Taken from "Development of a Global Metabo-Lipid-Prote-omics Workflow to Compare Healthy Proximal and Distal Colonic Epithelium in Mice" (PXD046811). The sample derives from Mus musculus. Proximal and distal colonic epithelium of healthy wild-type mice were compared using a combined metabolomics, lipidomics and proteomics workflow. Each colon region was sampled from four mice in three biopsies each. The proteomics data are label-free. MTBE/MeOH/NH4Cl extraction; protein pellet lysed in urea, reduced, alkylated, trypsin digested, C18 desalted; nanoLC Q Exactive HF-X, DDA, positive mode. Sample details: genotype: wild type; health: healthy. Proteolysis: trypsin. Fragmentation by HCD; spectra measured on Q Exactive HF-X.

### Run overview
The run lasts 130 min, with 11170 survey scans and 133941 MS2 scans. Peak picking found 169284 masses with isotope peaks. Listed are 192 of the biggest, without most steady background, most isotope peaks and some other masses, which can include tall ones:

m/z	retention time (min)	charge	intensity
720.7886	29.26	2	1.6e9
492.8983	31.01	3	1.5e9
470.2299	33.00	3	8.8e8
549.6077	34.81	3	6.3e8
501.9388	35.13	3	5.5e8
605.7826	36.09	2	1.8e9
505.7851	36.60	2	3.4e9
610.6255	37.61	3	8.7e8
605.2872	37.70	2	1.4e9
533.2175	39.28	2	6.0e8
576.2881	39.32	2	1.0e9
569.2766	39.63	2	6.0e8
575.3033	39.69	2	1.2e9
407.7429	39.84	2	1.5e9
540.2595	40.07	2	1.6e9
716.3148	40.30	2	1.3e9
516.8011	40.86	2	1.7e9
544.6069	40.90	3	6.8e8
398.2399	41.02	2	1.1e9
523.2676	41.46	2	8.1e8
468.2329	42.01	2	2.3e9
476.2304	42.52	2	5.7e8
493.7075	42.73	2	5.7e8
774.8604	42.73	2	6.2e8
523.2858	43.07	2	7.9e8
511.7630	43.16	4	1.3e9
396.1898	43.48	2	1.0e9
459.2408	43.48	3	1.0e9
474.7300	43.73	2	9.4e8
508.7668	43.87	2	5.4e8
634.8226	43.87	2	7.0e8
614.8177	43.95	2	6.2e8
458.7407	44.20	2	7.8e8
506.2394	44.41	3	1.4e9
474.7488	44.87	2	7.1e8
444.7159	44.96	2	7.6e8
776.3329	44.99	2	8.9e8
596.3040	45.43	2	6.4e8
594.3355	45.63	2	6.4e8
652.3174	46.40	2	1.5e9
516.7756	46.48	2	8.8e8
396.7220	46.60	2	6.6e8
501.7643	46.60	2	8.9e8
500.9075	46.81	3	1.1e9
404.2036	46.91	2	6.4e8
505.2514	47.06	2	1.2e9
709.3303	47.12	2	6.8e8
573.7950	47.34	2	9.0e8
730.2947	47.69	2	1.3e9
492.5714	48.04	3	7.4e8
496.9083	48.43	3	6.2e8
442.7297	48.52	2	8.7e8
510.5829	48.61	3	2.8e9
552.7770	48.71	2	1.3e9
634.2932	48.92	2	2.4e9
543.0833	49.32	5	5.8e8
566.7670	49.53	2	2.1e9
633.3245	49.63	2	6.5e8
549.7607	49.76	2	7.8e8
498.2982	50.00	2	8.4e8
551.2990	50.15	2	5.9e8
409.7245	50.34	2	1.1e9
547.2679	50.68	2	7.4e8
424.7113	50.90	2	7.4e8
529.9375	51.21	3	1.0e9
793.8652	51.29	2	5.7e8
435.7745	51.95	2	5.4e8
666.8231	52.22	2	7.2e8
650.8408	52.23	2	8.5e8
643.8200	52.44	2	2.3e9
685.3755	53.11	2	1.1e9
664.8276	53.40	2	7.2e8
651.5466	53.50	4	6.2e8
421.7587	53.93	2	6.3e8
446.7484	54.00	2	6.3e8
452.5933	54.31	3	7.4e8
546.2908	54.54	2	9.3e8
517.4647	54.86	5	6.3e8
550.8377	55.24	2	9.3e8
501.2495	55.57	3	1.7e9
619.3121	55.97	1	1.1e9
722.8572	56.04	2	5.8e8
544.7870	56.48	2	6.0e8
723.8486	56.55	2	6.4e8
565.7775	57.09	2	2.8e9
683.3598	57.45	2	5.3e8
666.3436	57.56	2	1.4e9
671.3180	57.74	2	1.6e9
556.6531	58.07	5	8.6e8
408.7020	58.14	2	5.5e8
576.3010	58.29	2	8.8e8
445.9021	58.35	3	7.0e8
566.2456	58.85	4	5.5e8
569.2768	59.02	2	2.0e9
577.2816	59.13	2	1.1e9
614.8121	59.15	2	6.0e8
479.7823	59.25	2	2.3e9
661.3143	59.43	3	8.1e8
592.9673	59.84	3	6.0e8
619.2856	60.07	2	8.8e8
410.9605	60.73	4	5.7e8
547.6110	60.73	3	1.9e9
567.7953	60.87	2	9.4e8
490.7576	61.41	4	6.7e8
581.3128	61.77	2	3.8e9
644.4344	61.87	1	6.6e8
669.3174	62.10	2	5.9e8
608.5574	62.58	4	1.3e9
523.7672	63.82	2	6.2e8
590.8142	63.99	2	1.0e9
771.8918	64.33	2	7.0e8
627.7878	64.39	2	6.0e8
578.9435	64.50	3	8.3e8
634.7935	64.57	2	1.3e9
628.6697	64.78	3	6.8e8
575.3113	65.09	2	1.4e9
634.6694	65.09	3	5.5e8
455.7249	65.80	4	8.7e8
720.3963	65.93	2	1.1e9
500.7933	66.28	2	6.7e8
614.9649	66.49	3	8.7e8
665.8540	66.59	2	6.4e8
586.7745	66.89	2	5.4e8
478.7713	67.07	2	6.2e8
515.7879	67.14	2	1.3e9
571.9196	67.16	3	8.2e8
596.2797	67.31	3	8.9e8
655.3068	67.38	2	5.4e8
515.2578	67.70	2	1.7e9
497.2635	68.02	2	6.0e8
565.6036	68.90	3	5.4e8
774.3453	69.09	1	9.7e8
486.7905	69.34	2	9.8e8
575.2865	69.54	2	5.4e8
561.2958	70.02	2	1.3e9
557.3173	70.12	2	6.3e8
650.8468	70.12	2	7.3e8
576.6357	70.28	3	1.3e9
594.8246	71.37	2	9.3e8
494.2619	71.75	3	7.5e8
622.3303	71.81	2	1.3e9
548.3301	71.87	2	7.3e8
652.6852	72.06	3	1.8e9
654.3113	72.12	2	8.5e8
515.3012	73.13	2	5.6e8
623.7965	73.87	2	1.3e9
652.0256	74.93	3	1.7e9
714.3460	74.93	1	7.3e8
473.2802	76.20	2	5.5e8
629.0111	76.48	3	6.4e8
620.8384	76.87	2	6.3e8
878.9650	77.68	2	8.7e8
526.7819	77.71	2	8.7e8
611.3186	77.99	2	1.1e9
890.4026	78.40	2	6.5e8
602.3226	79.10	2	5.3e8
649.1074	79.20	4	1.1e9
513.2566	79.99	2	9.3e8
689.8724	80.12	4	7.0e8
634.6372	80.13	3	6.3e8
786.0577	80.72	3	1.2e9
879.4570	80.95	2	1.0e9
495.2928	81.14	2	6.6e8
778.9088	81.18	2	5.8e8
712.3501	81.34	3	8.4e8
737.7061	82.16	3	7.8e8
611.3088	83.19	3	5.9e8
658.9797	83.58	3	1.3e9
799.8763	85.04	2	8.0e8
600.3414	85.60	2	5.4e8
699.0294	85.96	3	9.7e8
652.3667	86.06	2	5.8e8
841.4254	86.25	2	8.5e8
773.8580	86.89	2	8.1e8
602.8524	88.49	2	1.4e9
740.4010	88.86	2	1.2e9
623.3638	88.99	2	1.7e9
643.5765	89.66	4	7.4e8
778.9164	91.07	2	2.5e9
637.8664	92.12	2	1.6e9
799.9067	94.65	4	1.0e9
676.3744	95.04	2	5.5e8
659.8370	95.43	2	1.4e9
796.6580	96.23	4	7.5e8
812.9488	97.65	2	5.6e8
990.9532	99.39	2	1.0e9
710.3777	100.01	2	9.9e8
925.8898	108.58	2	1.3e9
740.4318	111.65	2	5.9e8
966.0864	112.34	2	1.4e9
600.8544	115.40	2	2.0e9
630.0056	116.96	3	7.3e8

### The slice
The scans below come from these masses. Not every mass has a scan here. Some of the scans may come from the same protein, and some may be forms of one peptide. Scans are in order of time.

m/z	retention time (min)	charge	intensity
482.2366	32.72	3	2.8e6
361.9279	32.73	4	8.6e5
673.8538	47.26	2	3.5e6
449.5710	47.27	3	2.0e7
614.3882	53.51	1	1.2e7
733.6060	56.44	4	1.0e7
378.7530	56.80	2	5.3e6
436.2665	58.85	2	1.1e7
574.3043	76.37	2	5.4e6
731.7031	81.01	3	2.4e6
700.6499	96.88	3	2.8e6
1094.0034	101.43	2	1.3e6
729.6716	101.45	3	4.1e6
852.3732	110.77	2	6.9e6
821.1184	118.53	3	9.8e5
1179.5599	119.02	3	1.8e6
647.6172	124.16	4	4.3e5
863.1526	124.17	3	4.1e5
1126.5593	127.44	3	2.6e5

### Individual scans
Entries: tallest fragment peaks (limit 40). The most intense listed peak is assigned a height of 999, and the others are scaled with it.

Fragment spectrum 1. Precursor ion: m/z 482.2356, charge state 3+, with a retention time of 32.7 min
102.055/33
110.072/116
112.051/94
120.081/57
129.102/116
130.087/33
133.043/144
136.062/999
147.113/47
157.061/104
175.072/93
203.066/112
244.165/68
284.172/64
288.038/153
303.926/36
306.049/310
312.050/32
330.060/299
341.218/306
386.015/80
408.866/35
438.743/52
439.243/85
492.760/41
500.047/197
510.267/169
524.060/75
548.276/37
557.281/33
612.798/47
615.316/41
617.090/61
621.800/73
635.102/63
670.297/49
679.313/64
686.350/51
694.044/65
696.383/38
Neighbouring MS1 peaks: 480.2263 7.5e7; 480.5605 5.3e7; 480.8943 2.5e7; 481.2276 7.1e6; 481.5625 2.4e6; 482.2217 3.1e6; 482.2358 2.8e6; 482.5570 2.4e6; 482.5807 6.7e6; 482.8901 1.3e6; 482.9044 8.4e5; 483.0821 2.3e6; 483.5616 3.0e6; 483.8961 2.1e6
Best match: EVKEFAAC(+57.02)PEHK
Confidence: 90%
Other candidates: none found
Protein: Caspase-1 (Casp1, P29452)
Marked peaks: 147.113 y1, 284.172 y2, 510.267 y4, 670.297 y5, 129.102 y1-H2O, 130.087 y1-NH3, 615.316 b5-H2O, 686.350 b6-H2O, 102.055 a1, 110.072 Imm-H, 120.081 Imm-F, 133.043 Imm-C(cam)

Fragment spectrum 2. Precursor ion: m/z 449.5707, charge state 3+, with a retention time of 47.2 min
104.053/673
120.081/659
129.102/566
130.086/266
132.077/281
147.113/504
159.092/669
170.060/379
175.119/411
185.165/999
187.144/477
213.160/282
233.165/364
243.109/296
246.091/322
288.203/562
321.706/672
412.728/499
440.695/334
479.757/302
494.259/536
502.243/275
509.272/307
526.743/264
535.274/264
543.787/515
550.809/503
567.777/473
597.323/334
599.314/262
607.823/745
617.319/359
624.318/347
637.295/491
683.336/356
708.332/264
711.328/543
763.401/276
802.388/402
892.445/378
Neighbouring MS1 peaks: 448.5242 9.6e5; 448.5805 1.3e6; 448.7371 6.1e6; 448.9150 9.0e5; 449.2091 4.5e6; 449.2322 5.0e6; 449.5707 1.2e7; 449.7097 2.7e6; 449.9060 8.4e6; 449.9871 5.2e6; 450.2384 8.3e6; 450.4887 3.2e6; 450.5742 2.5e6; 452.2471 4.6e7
Best match: VLNQEEMDKIK
Confidence: 99%
Other candidates: none found
Protein: Caspase-1 (Casp1, P29452)
Marked peaks: 147.113 y1, 763.401 y6, 892.445 y7, 567.777 y9(2+), 624.318 y10(2+), 213.160 b2, 129.102 y1-H2O, 130.086 y1-NH3, 502.243 y8-NH3(2+), 185.165 a2, 104.053 Imm-M

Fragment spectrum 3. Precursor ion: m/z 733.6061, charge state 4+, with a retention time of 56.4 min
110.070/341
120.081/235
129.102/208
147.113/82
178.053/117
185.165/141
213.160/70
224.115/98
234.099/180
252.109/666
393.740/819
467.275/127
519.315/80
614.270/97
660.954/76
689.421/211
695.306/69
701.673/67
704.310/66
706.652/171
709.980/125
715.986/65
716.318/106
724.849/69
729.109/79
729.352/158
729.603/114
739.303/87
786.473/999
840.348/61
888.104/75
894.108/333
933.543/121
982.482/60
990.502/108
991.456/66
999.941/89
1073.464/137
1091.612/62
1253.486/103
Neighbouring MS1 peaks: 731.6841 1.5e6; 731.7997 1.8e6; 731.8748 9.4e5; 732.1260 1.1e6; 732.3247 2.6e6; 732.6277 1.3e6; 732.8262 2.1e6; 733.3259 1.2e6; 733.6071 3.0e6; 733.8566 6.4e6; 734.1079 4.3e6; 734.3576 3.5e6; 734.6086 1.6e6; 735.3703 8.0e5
Best match: GGHPSSSETKEEQNKEDGTFPGLTGTLK
Confidence: 90%
Other candidates: none found
Protein: Caspase-1 (Casp1, P29452)
Marked peaks: 147.113 y1, 519.315 y5, 689.421 y7, 786.473 y8, 393.740 y8(2+), 933.543 y9, 467.275 y9(2+), 1091.612 y11, 982.482 y18(2+), 894.108 y25(3+), 252.109 b3, 739.303 b8, 840.348 b9, 614.270 b17(3+), 999.941 b19(2+), 1073.464 b20(2+), 715.986 b20(3+), 129.102 y1-H2O, 234.099 b3-H2O, 224.115 a3, 729.109 p-H2O(4+), 729.352 p-NH3(4+), 110.070 Imm-H, 120.081 Imm-F, 716.318 b20(3+) M+1, 729.603 p-NH3(4+) M+1

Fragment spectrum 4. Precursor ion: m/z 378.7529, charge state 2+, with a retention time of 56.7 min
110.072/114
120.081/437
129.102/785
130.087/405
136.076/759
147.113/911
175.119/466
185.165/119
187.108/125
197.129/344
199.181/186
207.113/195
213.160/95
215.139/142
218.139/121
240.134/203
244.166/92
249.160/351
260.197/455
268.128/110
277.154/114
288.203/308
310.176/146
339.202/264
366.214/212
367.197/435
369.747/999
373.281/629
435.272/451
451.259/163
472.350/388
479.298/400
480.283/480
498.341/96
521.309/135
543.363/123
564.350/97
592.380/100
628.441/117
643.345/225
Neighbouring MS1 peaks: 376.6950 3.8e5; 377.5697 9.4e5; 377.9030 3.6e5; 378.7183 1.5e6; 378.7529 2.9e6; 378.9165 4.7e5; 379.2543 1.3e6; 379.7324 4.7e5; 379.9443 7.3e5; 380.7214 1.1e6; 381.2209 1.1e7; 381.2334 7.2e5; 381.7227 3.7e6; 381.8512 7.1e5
Best match: QGVVLLK
Confidence: 99%
Other candidates: none found
Protein: Caspase-1 (Casp1, P29452)
Marked peaks: 147.113 y1, 260.197 y2, 373.281 y3, 472.350 y4, 628.441 y6, 129.102 y1-H2O, 130.087 y1-NH3, 268.128 b3-NH3, 366.214 b4-H2O, 367.197 b4-NH3, 479.298 b5-H2O, 480.283 b5-NH3, 592.380 b6-H2O, 369.747 p-H2O(2+), 185.165 internal VL-CO, 213.160 internal VL

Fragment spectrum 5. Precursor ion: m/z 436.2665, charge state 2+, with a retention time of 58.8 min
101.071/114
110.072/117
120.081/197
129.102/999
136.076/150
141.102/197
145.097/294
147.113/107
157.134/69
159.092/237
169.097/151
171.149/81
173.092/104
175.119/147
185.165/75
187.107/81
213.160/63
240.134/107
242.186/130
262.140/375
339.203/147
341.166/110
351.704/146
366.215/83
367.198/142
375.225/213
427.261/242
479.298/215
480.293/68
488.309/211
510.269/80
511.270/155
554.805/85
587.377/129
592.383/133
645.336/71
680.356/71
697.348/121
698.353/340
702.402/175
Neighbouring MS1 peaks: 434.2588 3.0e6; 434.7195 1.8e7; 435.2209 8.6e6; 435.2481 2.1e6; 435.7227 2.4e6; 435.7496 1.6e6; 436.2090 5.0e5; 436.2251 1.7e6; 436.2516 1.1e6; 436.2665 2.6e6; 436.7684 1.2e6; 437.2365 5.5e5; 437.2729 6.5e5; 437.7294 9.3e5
Compared with scan 4, this peptide measures about 115.03 Da heavier. Moved by the same mass: scan 4's y1 to 262.140 (y2 here), y2 to 375.225 (y3 here), y3 to 488.309 (y4 here), y4 to 587.377 (y5 here).
Best match: QGVVLLKD
Confidence: 99%
Other candidates: none found
Protein: Caspase-1 (Casp1, P29452)
Marked peaks: 262.140 y2, 375.225 y3, 488.309 y4, 587.377 y5, 366.215 b4-H2O, 367.198 b4-NH3, 479.298 b5-H2O, 592.383 b6-H2O, 101.071 a1, 427.261 p-H2O(2+)

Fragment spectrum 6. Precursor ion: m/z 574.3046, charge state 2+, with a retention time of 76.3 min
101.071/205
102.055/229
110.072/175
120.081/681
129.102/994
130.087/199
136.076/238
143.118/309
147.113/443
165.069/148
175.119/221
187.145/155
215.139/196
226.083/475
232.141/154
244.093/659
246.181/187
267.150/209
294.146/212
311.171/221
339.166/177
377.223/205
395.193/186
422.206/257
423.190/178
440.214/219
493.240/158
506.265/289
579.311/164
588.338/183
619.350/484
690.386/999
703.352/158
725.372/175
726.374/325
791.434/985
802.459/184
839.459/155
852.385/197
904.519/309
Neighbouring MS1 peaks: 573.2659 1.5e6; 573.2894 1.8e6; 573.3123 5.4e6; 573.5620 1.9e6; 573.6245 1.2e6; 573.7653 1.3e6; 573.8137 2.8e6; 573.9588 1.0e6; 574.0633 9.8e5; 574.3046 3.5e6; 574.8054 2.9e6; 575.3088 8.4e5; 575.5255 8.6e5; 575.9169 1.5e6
Best match: ENLTALEMVK
Confidence: 99%
Other candidates: none found
Protein: Caspase-1 (Casp1, P29452)
Marked peaks: 147.113 y1, 246.181 y2, 377.223 y3, 506.265 y4, 619.350 y5, 690.386 y6, 791.434 y7, 904.519 y8, 244.093 b2, 129.102 y1-H2O, 130.087 y1-NH3, 226.083 b2-H2O, 339.166 b3-H2O, 440.214 b4-H2O, 102.055 a1, 187.145 internal LT-CO, 215.139 internal LT

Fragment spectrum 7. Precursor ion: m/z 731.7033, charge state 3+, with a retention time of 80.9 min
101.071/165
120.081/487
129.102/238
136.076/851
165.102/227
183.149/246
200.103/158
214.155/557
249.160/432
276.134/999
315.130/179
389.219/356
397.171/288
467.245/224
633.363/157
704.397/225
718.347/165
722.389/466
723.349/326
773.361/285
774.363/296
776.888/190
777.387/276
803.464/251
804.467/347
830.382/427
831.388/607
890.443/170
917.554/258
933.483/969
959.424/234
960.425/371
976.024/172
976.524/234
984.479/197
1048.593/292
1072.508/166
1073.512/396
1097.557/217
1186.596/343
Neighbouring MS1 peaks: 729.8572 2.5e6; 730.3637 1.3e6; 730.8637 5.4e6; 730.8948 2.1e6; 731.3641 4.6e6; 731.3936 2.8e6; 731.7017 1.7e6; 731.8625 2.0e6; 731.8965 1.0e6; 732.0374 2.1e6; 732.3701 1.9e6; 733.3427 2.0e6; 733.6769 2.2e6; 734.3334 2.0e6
Best match: LWKENPSEIYPIMNTTTR
Confidence: 60%
Other candidates: another sequence or form - 40%
Protein: Caspase-1 (Casp1, P29452), if the peptide is right
Marked peaks: 723.349 y6, 933.483 y8, 467.245 y8(2+), 984.479 b8, 1097.557 b9, 136.076 Imm-Y

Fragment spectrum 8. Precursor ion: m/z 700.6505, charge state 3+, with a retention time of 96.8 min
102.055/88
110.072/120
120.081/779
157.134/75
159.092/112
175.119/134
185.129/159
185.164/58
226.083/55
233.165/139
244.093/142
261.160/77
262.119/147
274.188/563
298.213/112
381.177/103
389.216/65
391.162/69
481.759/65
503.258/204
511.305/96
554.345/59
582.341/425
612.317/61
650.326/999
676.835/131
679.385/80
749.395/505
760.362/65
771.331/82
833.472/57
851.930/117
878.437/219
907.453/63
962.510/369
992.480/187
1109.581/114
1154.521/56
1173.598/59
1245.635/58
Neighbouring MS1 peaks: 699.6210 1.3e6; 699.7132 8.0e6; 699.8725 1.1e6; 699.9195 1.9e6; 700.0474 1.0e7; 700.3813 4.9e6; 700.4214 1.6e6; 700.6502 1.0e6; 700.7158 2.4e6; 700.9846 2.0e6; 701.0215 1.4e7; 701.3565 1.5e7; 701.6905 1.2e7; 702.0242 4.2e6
Best match: HMKEYAWSC(+57.02)DLEDIFR
Confidence: 60%
Other candidates: another sequence or form - 40%
Protein: Caspase-1 (Casp1, P29452), if the peptide is right
Marked peaks: 175.119 y1, 907.453 y7, 1154.521 y9, 102.055 Imm-E, 110.072 Imm-H, 120.081 Imm-F, 159.092 Imm-W

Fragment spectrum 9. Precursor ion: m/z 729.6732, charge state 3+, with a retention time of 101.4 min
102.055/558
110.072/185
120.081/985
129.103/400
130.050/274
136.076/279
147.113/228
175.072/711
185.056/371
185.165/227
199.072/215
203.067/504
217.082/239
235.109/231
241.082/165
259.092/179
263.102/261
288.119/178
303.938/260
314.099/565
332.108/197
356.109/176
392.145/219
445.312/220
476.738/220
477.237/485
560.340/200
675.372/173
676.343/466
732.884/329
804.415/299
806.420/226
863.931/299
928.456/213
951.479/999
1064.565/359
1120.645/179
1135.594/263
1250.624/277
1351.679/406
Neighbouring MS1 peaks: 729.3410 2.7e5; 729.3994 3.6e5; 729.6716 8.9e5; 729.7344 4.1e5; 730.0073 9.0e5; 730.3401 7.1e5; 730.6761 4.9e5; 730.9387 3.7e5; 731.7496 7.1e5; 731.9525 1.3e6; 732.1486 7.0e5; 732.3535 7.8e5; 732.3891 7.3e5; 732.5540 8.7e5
Best match: DSEEDFLTDAIFEDDGIKK
Confidence: 99%
Other candidates: none found
Protein: Caspase-1 (Casp1, P29452)
Marked peaks: 147.113 y1, 445.312 y4, 560.340 y5, 675.372 y6, 804.415 y7, 951.479 y8, 1064.565 y9, 1135.594 y10, 1250.624 y11, 1351.679 y12, 676.343 y12(2+), 732.884 y13(2+), 806.420 y14(2+), 863.931 y15(2+), 928.456 y16(2+), 203.067 b2, 332.108 b3, 129.103 y1-H2O, 185.056 b2-H2O, 314.099 b3-H2O, 175.072 a2, 199.072 internal SE-H2O, 217.082 internal SE, 235.109 internal DF-CO, 241.082 internal EE-H2O, 259.092 internal EE, 263.102 internal DF, 288.119 internal TDA, 392.145 internal EDF, 477.237 internal DFLT, 102.055 Imm-E, 120.081 Imm-F

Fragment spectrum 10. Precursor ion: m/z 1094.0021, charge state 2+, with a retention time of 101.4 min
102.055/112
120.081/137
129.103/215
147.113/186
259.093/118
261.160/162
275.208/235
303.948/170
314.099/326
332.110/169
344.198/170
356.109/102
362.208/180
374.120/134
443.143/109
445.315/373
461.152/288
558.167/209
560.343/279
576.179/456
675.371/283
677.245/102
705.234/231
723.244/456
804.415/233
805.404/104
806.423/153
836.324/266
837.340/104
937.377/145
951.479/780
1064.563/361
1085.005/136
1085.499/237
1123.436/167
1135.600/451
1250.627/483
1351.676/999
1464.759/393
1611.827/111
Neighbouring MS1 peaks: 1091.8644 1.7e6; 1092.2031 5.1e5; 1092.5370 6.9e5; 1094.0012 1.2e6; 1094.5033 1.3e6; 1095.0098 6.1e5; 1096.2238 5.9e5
The same neutral mass as scan 9, in a different charge state and at about the same time. Recurring here: that scan's y6, y7, y8, y9, y10, y11, y12 and y14(2+).
Best match: DSEEDFLTDAIFEDDGIKK
Confidence: 99%
Other candidates: none found
Protein: Caspase-1 (Casp1, P29452)
Marked peaks: 147.113 y1, 275.208 y2, 445.315 y4, 560.343 y5, 675.371 y6, 804.415 y7, 951.479 y8, 1064.563 y9, 1135.600 y10, 1250.627 y11, 1351.676 y12, 1464.759 y13, 1611.827 y14, 806.423 y14(2+), 332.110 b3, 461.152 b4, 576.179 b5, 723.244 b6, 836.324 b7, 937.377 b8, 1123.436 b10, 129.103 y1-H2O, 314.099 b3-H2O, 443.143 b4-H2O, 558.167 b5-H2O, 705.234 b6-H2O, 1085.005 p-H2O(2+), 1085.499 p-NH3(2+), 259.093 internal EE, 261.160 internal FL, 344.198 internal FLT-H2O, 356.109 internal EED-H2O, 362.208 internal FLT, 374.120 internal EED, 102.055 Imm-E, 120.081 Imm-F

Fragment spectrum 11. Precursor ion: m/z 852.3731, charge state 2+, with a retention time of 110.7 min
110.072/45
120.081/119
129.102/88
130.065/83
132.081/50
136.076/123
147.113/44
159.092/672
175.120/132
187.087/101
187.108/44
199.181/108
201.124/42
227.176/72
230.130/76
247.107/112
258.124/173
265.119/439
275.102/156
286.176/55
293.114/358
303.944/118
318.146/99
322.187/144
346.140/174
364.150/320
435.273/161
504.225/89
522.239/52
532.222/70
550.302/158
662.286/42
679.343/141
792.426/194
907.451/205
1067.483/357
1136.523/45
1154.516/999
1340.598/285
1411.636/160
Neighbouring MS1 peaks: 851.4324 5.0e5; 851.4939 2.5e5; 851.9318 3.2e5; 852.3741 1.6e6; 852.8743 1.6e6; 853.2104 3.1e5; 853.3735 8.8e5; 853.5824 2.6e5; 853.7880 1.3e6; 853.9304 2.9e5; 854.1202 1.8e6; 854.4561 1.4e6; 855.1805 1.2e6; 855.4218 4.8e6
Best match: EYAWSC(+57.02)DLEDIFR
Confidence: 99%
Other candidates: none found
Protein: Caspase-1 (Casp1, P29452)
Marked peaks: 175.120 y1, 322.187 y2, 435.273 y3, 550.302 y4, 679.343 y5, 792.426 y6, 907.451 y7, 1067.483 y8, 1154.516 y9, 1340.598 y10, 1411.636 y11, 293.114 b2, 364.150 b3, 662.286 y10-NH3(2+), 275.102 b2-H2O, 346.140 b3-H2O, 532.222 b4-H2O, 265.119 a2, 230.130 internal AW-CO, 258.124 internal AW, 120.081 Imm-F, 136.076 Imm-Y, 159.092 Imm-W

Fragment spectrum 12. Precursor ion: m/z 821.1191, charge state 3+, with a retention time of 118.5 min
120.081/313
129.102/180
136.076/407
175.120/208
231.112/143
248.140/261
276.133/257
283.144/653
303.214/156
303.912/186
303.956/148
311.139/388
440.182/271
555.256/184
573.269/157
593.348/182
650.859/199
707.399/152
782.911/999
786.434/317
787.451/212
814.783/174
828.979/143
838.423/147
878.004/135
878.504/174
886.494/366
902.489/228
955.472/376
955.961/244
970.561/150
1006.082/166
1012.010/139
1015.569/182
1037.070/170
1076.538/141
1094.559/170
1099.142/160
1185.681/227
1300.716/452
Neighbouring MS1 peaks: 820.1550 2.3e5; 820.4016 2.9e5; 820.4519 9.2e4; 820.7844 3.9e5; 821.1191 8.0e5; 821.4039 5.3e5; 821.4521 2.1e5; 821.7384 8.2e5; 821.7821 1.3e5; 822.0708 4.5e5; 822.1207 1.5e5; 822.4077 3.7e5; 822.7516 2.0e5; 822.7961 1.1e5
Best match: QFINSVSIGTIN(+0.98)GLLDELLEKR selected as M+1
Confidence: 90%
Other candidates: none found
Protein: Caspase-1 (Casp1, P29452)
Marked peaks: 175.120 y1, 303.214 y2, 902.489 y7, 1015.569 y8, 1185.681 y10, 593.348 y10(2+), 1300.716 y11, 650.859 y11(2+), 707.399 y12(2+), 786.434 y14(2+), 886.494 y16(2+), 276.133 b2, 573.269 b5-NH3, 248.140 a2, 814.783 p-H2O(3+), 120.081 Imm-F

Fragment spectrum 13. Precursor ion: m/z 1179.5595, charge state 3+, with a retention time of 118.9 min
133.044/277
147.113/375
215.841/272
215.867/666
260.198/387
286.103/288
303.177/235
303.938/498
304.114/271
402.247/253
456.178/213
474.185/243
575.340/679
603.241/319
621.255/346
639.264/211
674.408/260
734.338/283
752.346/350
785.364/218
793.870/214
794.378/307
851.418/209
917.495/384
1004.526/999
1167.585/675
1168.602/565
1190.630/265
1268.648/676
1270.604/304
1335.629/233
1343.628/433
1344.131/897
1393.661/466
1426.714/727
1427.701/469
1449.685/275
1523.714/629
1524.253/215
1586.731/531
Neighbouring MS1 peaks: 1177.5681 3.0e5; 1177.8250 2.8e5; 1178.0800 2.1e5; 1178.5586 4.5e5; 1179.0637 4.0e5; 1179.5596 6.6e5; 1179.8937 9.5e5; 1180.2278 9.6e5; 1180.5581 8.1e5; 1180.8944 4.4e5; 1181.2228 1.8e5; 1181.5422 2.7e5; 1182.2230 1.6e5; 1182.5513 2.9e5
Best match: TSDSTFLVFMSHGIQEGIC(+57.02)GTTYSNEVSDILK
Confidence: 90%
Other candidates: none found
Protein: Caspase-1 (Casp1, P29452)
Marked peaks: 147.113 y1, 260.198 y2, 575.340 y5, 674.408 y6, 917.495 y8, 1004.526 y9, 1167.585 y10, 1268.648 y11, 1426.714 y13, 1586.731 y14, 793.870 y14(2+), 1343.628 y24(2+), 1449.685 y26(2+), 304.114 b3, 639.264 b6, 752.346 b7, 851.418 b8, 1523.714 b14, 785.364 y14-NH3(2+), 286.103 b3-H2O, 474.185 b5-H2O, 621.255 b6-H2O, 734.338 b7-H2O, 133.044 Imm-C(cam), 794.378 y14(2+) M+1, 1344.131 y24(2+) M+1

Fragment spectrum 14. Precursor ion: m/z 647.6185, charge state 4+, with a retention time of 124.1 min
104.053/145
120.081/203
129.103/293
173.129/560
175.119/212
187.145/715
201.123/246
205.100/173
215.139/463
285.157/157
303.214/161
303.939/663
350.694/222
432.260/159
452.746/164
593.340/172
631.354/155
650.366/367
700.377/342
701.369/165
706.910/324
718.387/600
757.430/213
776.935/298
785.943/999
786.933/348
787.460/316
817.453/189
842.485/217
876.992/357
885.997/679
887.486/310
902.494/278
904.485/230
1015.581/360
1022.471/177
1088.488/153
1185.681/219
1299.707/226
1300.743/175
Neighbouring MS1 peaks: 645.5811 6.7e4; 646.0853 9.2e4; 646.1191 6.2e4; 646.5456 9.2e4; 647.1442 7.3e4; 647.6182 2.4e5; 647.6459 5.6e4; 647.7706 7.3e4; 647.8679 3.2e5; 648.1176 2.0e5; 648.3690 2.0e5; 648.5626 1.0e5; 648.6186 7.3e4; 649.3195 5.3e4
Best match: KQFINSVSIGTINGLLDELLEKR
Confidence: 99%
Other candidates: none found
Protein: Caspase-1 (Casp1, P29452)
Marked peaks: 175.119 y1, 303.214 y2, 432.260 y3, 787.460 y6, 902.494 y7, 1015.581 y8, 1185.681 y10, 593.340 y10(2+), 1299.707 y11, 650.366 y11(2+), 706.910 y12(2+), 757.430 y13(2+), 785.943 y14(2+), 842.485 y15(2+), 885.997 y16(2+), 631.354 b5, 718.387 b6, 817.453 b7, 904.485 b8, 452.746 b8(2+), 786.933 b15(2+), 776.935 y14-H2O(2+), 876.992 y16-H2O(2+), 700.377 b6-H2O, 701.369 b6-NH3, 350.694 b6-H2O(2+), 173.129 internal SI-CO, 187.145 internal TI-CO, 201.123 internal SI, 215.139 internal TI, 285.157 internal ING, 120.081 Imm-F

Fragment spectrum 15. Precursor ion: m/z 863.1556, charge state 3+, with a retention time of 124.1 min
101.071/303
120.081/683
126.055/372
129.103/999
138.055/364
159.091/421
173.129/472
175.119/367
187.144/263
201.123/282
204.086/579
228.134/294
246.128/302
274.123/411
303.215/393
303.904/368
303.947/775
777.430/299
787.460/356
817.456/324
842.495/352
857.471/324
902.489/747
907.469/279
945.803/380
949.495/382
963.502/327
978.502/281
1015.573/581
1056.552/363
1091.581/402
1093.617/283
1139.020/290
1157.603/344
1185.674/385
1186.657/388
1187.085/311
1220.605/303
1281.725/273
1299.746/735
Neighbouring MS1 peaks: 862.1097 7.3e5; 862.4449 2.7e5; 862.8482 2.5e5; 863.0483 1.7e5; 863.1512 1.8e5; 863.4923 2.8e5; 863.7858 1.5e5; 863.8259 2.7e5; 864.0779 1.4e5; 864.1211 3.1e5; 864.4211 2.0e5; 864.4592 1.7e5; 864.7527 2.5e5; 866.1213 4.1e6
The same neutral mass as scan 14, in a different charge state and at about the same time. Recurring here: that scan's b7, y1, y2, y6, y7, y8, y10 and y15(2+).
Best match: KQFINSVSIGTINGLLDELLEKR
Confidence: 90%
Other candidates: none found
Protein: Caspase-1 (Casp1, P29452)
Marked peaks: 175.119 y1, 303.215 y2, 787.460 y6, 902.489 y7, 1015.573 y8, 1185.674 y10, 1299.746 y11, 842.495 y15(2+), 817.456 b7, 1281.725 y11-H2O, 777.430 y14-NH3(2+), 120.081 b2-H2O(2+), 857.471 p-NH3(3+), 101.071 Imm-Q

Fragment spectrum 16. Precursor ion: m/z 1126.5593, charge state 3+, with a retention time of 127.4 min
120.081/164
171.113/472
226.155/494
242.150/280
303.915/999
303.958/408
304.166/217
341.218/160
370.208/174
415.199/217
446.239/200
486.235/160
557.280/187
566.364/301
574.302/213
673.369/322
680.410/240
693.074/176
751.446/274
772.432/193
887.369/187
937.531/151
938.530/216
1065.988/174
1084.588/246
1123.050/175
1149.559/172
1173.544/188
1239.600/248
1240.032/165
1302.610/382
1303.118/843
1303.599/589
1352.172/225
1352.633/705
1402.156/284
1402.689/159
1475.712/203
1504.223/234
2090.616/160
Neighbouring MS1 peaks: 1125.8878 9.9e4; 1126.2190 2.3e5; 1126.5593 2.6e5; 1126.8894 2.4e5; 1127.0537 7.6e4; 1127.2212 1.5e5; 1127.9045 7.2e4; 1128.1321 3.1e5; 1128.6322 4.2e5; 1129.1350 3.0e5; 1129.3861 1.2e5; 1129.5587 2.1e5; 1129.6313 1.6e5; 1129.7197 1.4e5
Best match: VAAQGFVVGAMTLGMGYSMYQEFWANPKPKP selected as M+2
Confidence: 70%
Other candidates: VAAQGFVVGAMTLGMGYSMYQ(+0.98)EFWANPKPKP selected as M+1 - 20%
Protein: HIG1 domain family member 1A, mitochondrial (Higd1a, Q9JLR9)
Marked peaks for the leading candidate: 341.218 y3, 566.364 y5, 680.410 y6, 751.446 y7, 937.531 y8, 1084.588 y9, 1065.988 y18(2+), 1302.610 y23(2+), 171.113 b2, 242.150 b3, 370.208 b4, 574.302 b6, 673.369 b7, 772.432 b8, 226.155 y2-H2O, 557.280 b6-NH3, 304.166 internal GFV, 120.081 Imm-F, 938.530 y8 M+1, 1303.118 y23(2+) M+1

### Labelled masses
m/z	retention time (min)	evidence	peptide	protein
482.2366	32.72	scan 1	EVKEFAAC(+57.02)PEHK	Casp1
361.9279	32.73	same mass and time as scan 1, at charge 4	EVKEFAAC(+57.02)PEHK	Casp1
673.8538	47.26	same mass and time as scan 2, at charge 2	VLNQEEMDKIK	Casp1
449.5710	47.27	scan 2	VLNQEEMDKIK	Casp1
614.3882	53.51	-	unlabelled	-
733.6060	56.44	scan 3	GGHPSSSETKEEQNKEDGTFPGLTGTLK	Casp1
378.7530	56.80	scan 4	QGVVLLK	Casp1
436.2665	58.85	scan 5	QGVVLLKD	Casp1
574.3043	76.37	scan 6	ENLTALEMVK	Casp1
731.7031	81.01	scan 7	LWKENPSEIYPIMNTTTR (uncertain)	Casp1, if the peptide is right
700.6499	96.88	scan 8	HMKEYAWSC(+57.02)DLEDIFR (uncertain)	Casp1, if the peptide is right
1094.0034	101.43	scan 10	DSEEDFLTDAIFEDDGIKK	Casp1
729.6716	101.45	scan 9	DSEEDFLTDAIFEDDGIKK	Casp1
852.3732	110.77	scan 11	EYAWSC(+57.02)DLEDIFR	Casp1
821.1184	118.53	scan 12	QFINSVSIGTIN(+0.98)GLLDELLEKR selected as M+1	Casp1
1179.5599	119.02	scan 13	TSDSTFLVFMSHGIQEGIC(+57.02)GTTYSNEVSDILK	Casp1
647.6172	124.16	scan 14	KQFINSVSIGTINGLLDELLEKR	Casp1
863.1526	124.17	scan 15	KQFINSVSIGTINGLLDELLEKR	Casp1
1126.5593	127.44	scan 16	VAAQGFVVGAMTLGMGYSMYQEFWANPKPKP selected as M+2 (uncertain)	Higd1a

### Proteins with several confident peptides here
- Scans 1, 2, 3, 4, 5, 6, 9, 10, 11, 12, 13, 14 and 15: 11 peptides of Caspase-1 (Casp1, P29452). These scans cover residues 11-44, 106-133, 203-256, 289-296, 300-318 and 357-369 of its 402 residues. Scans 7 and 8 may belong here too.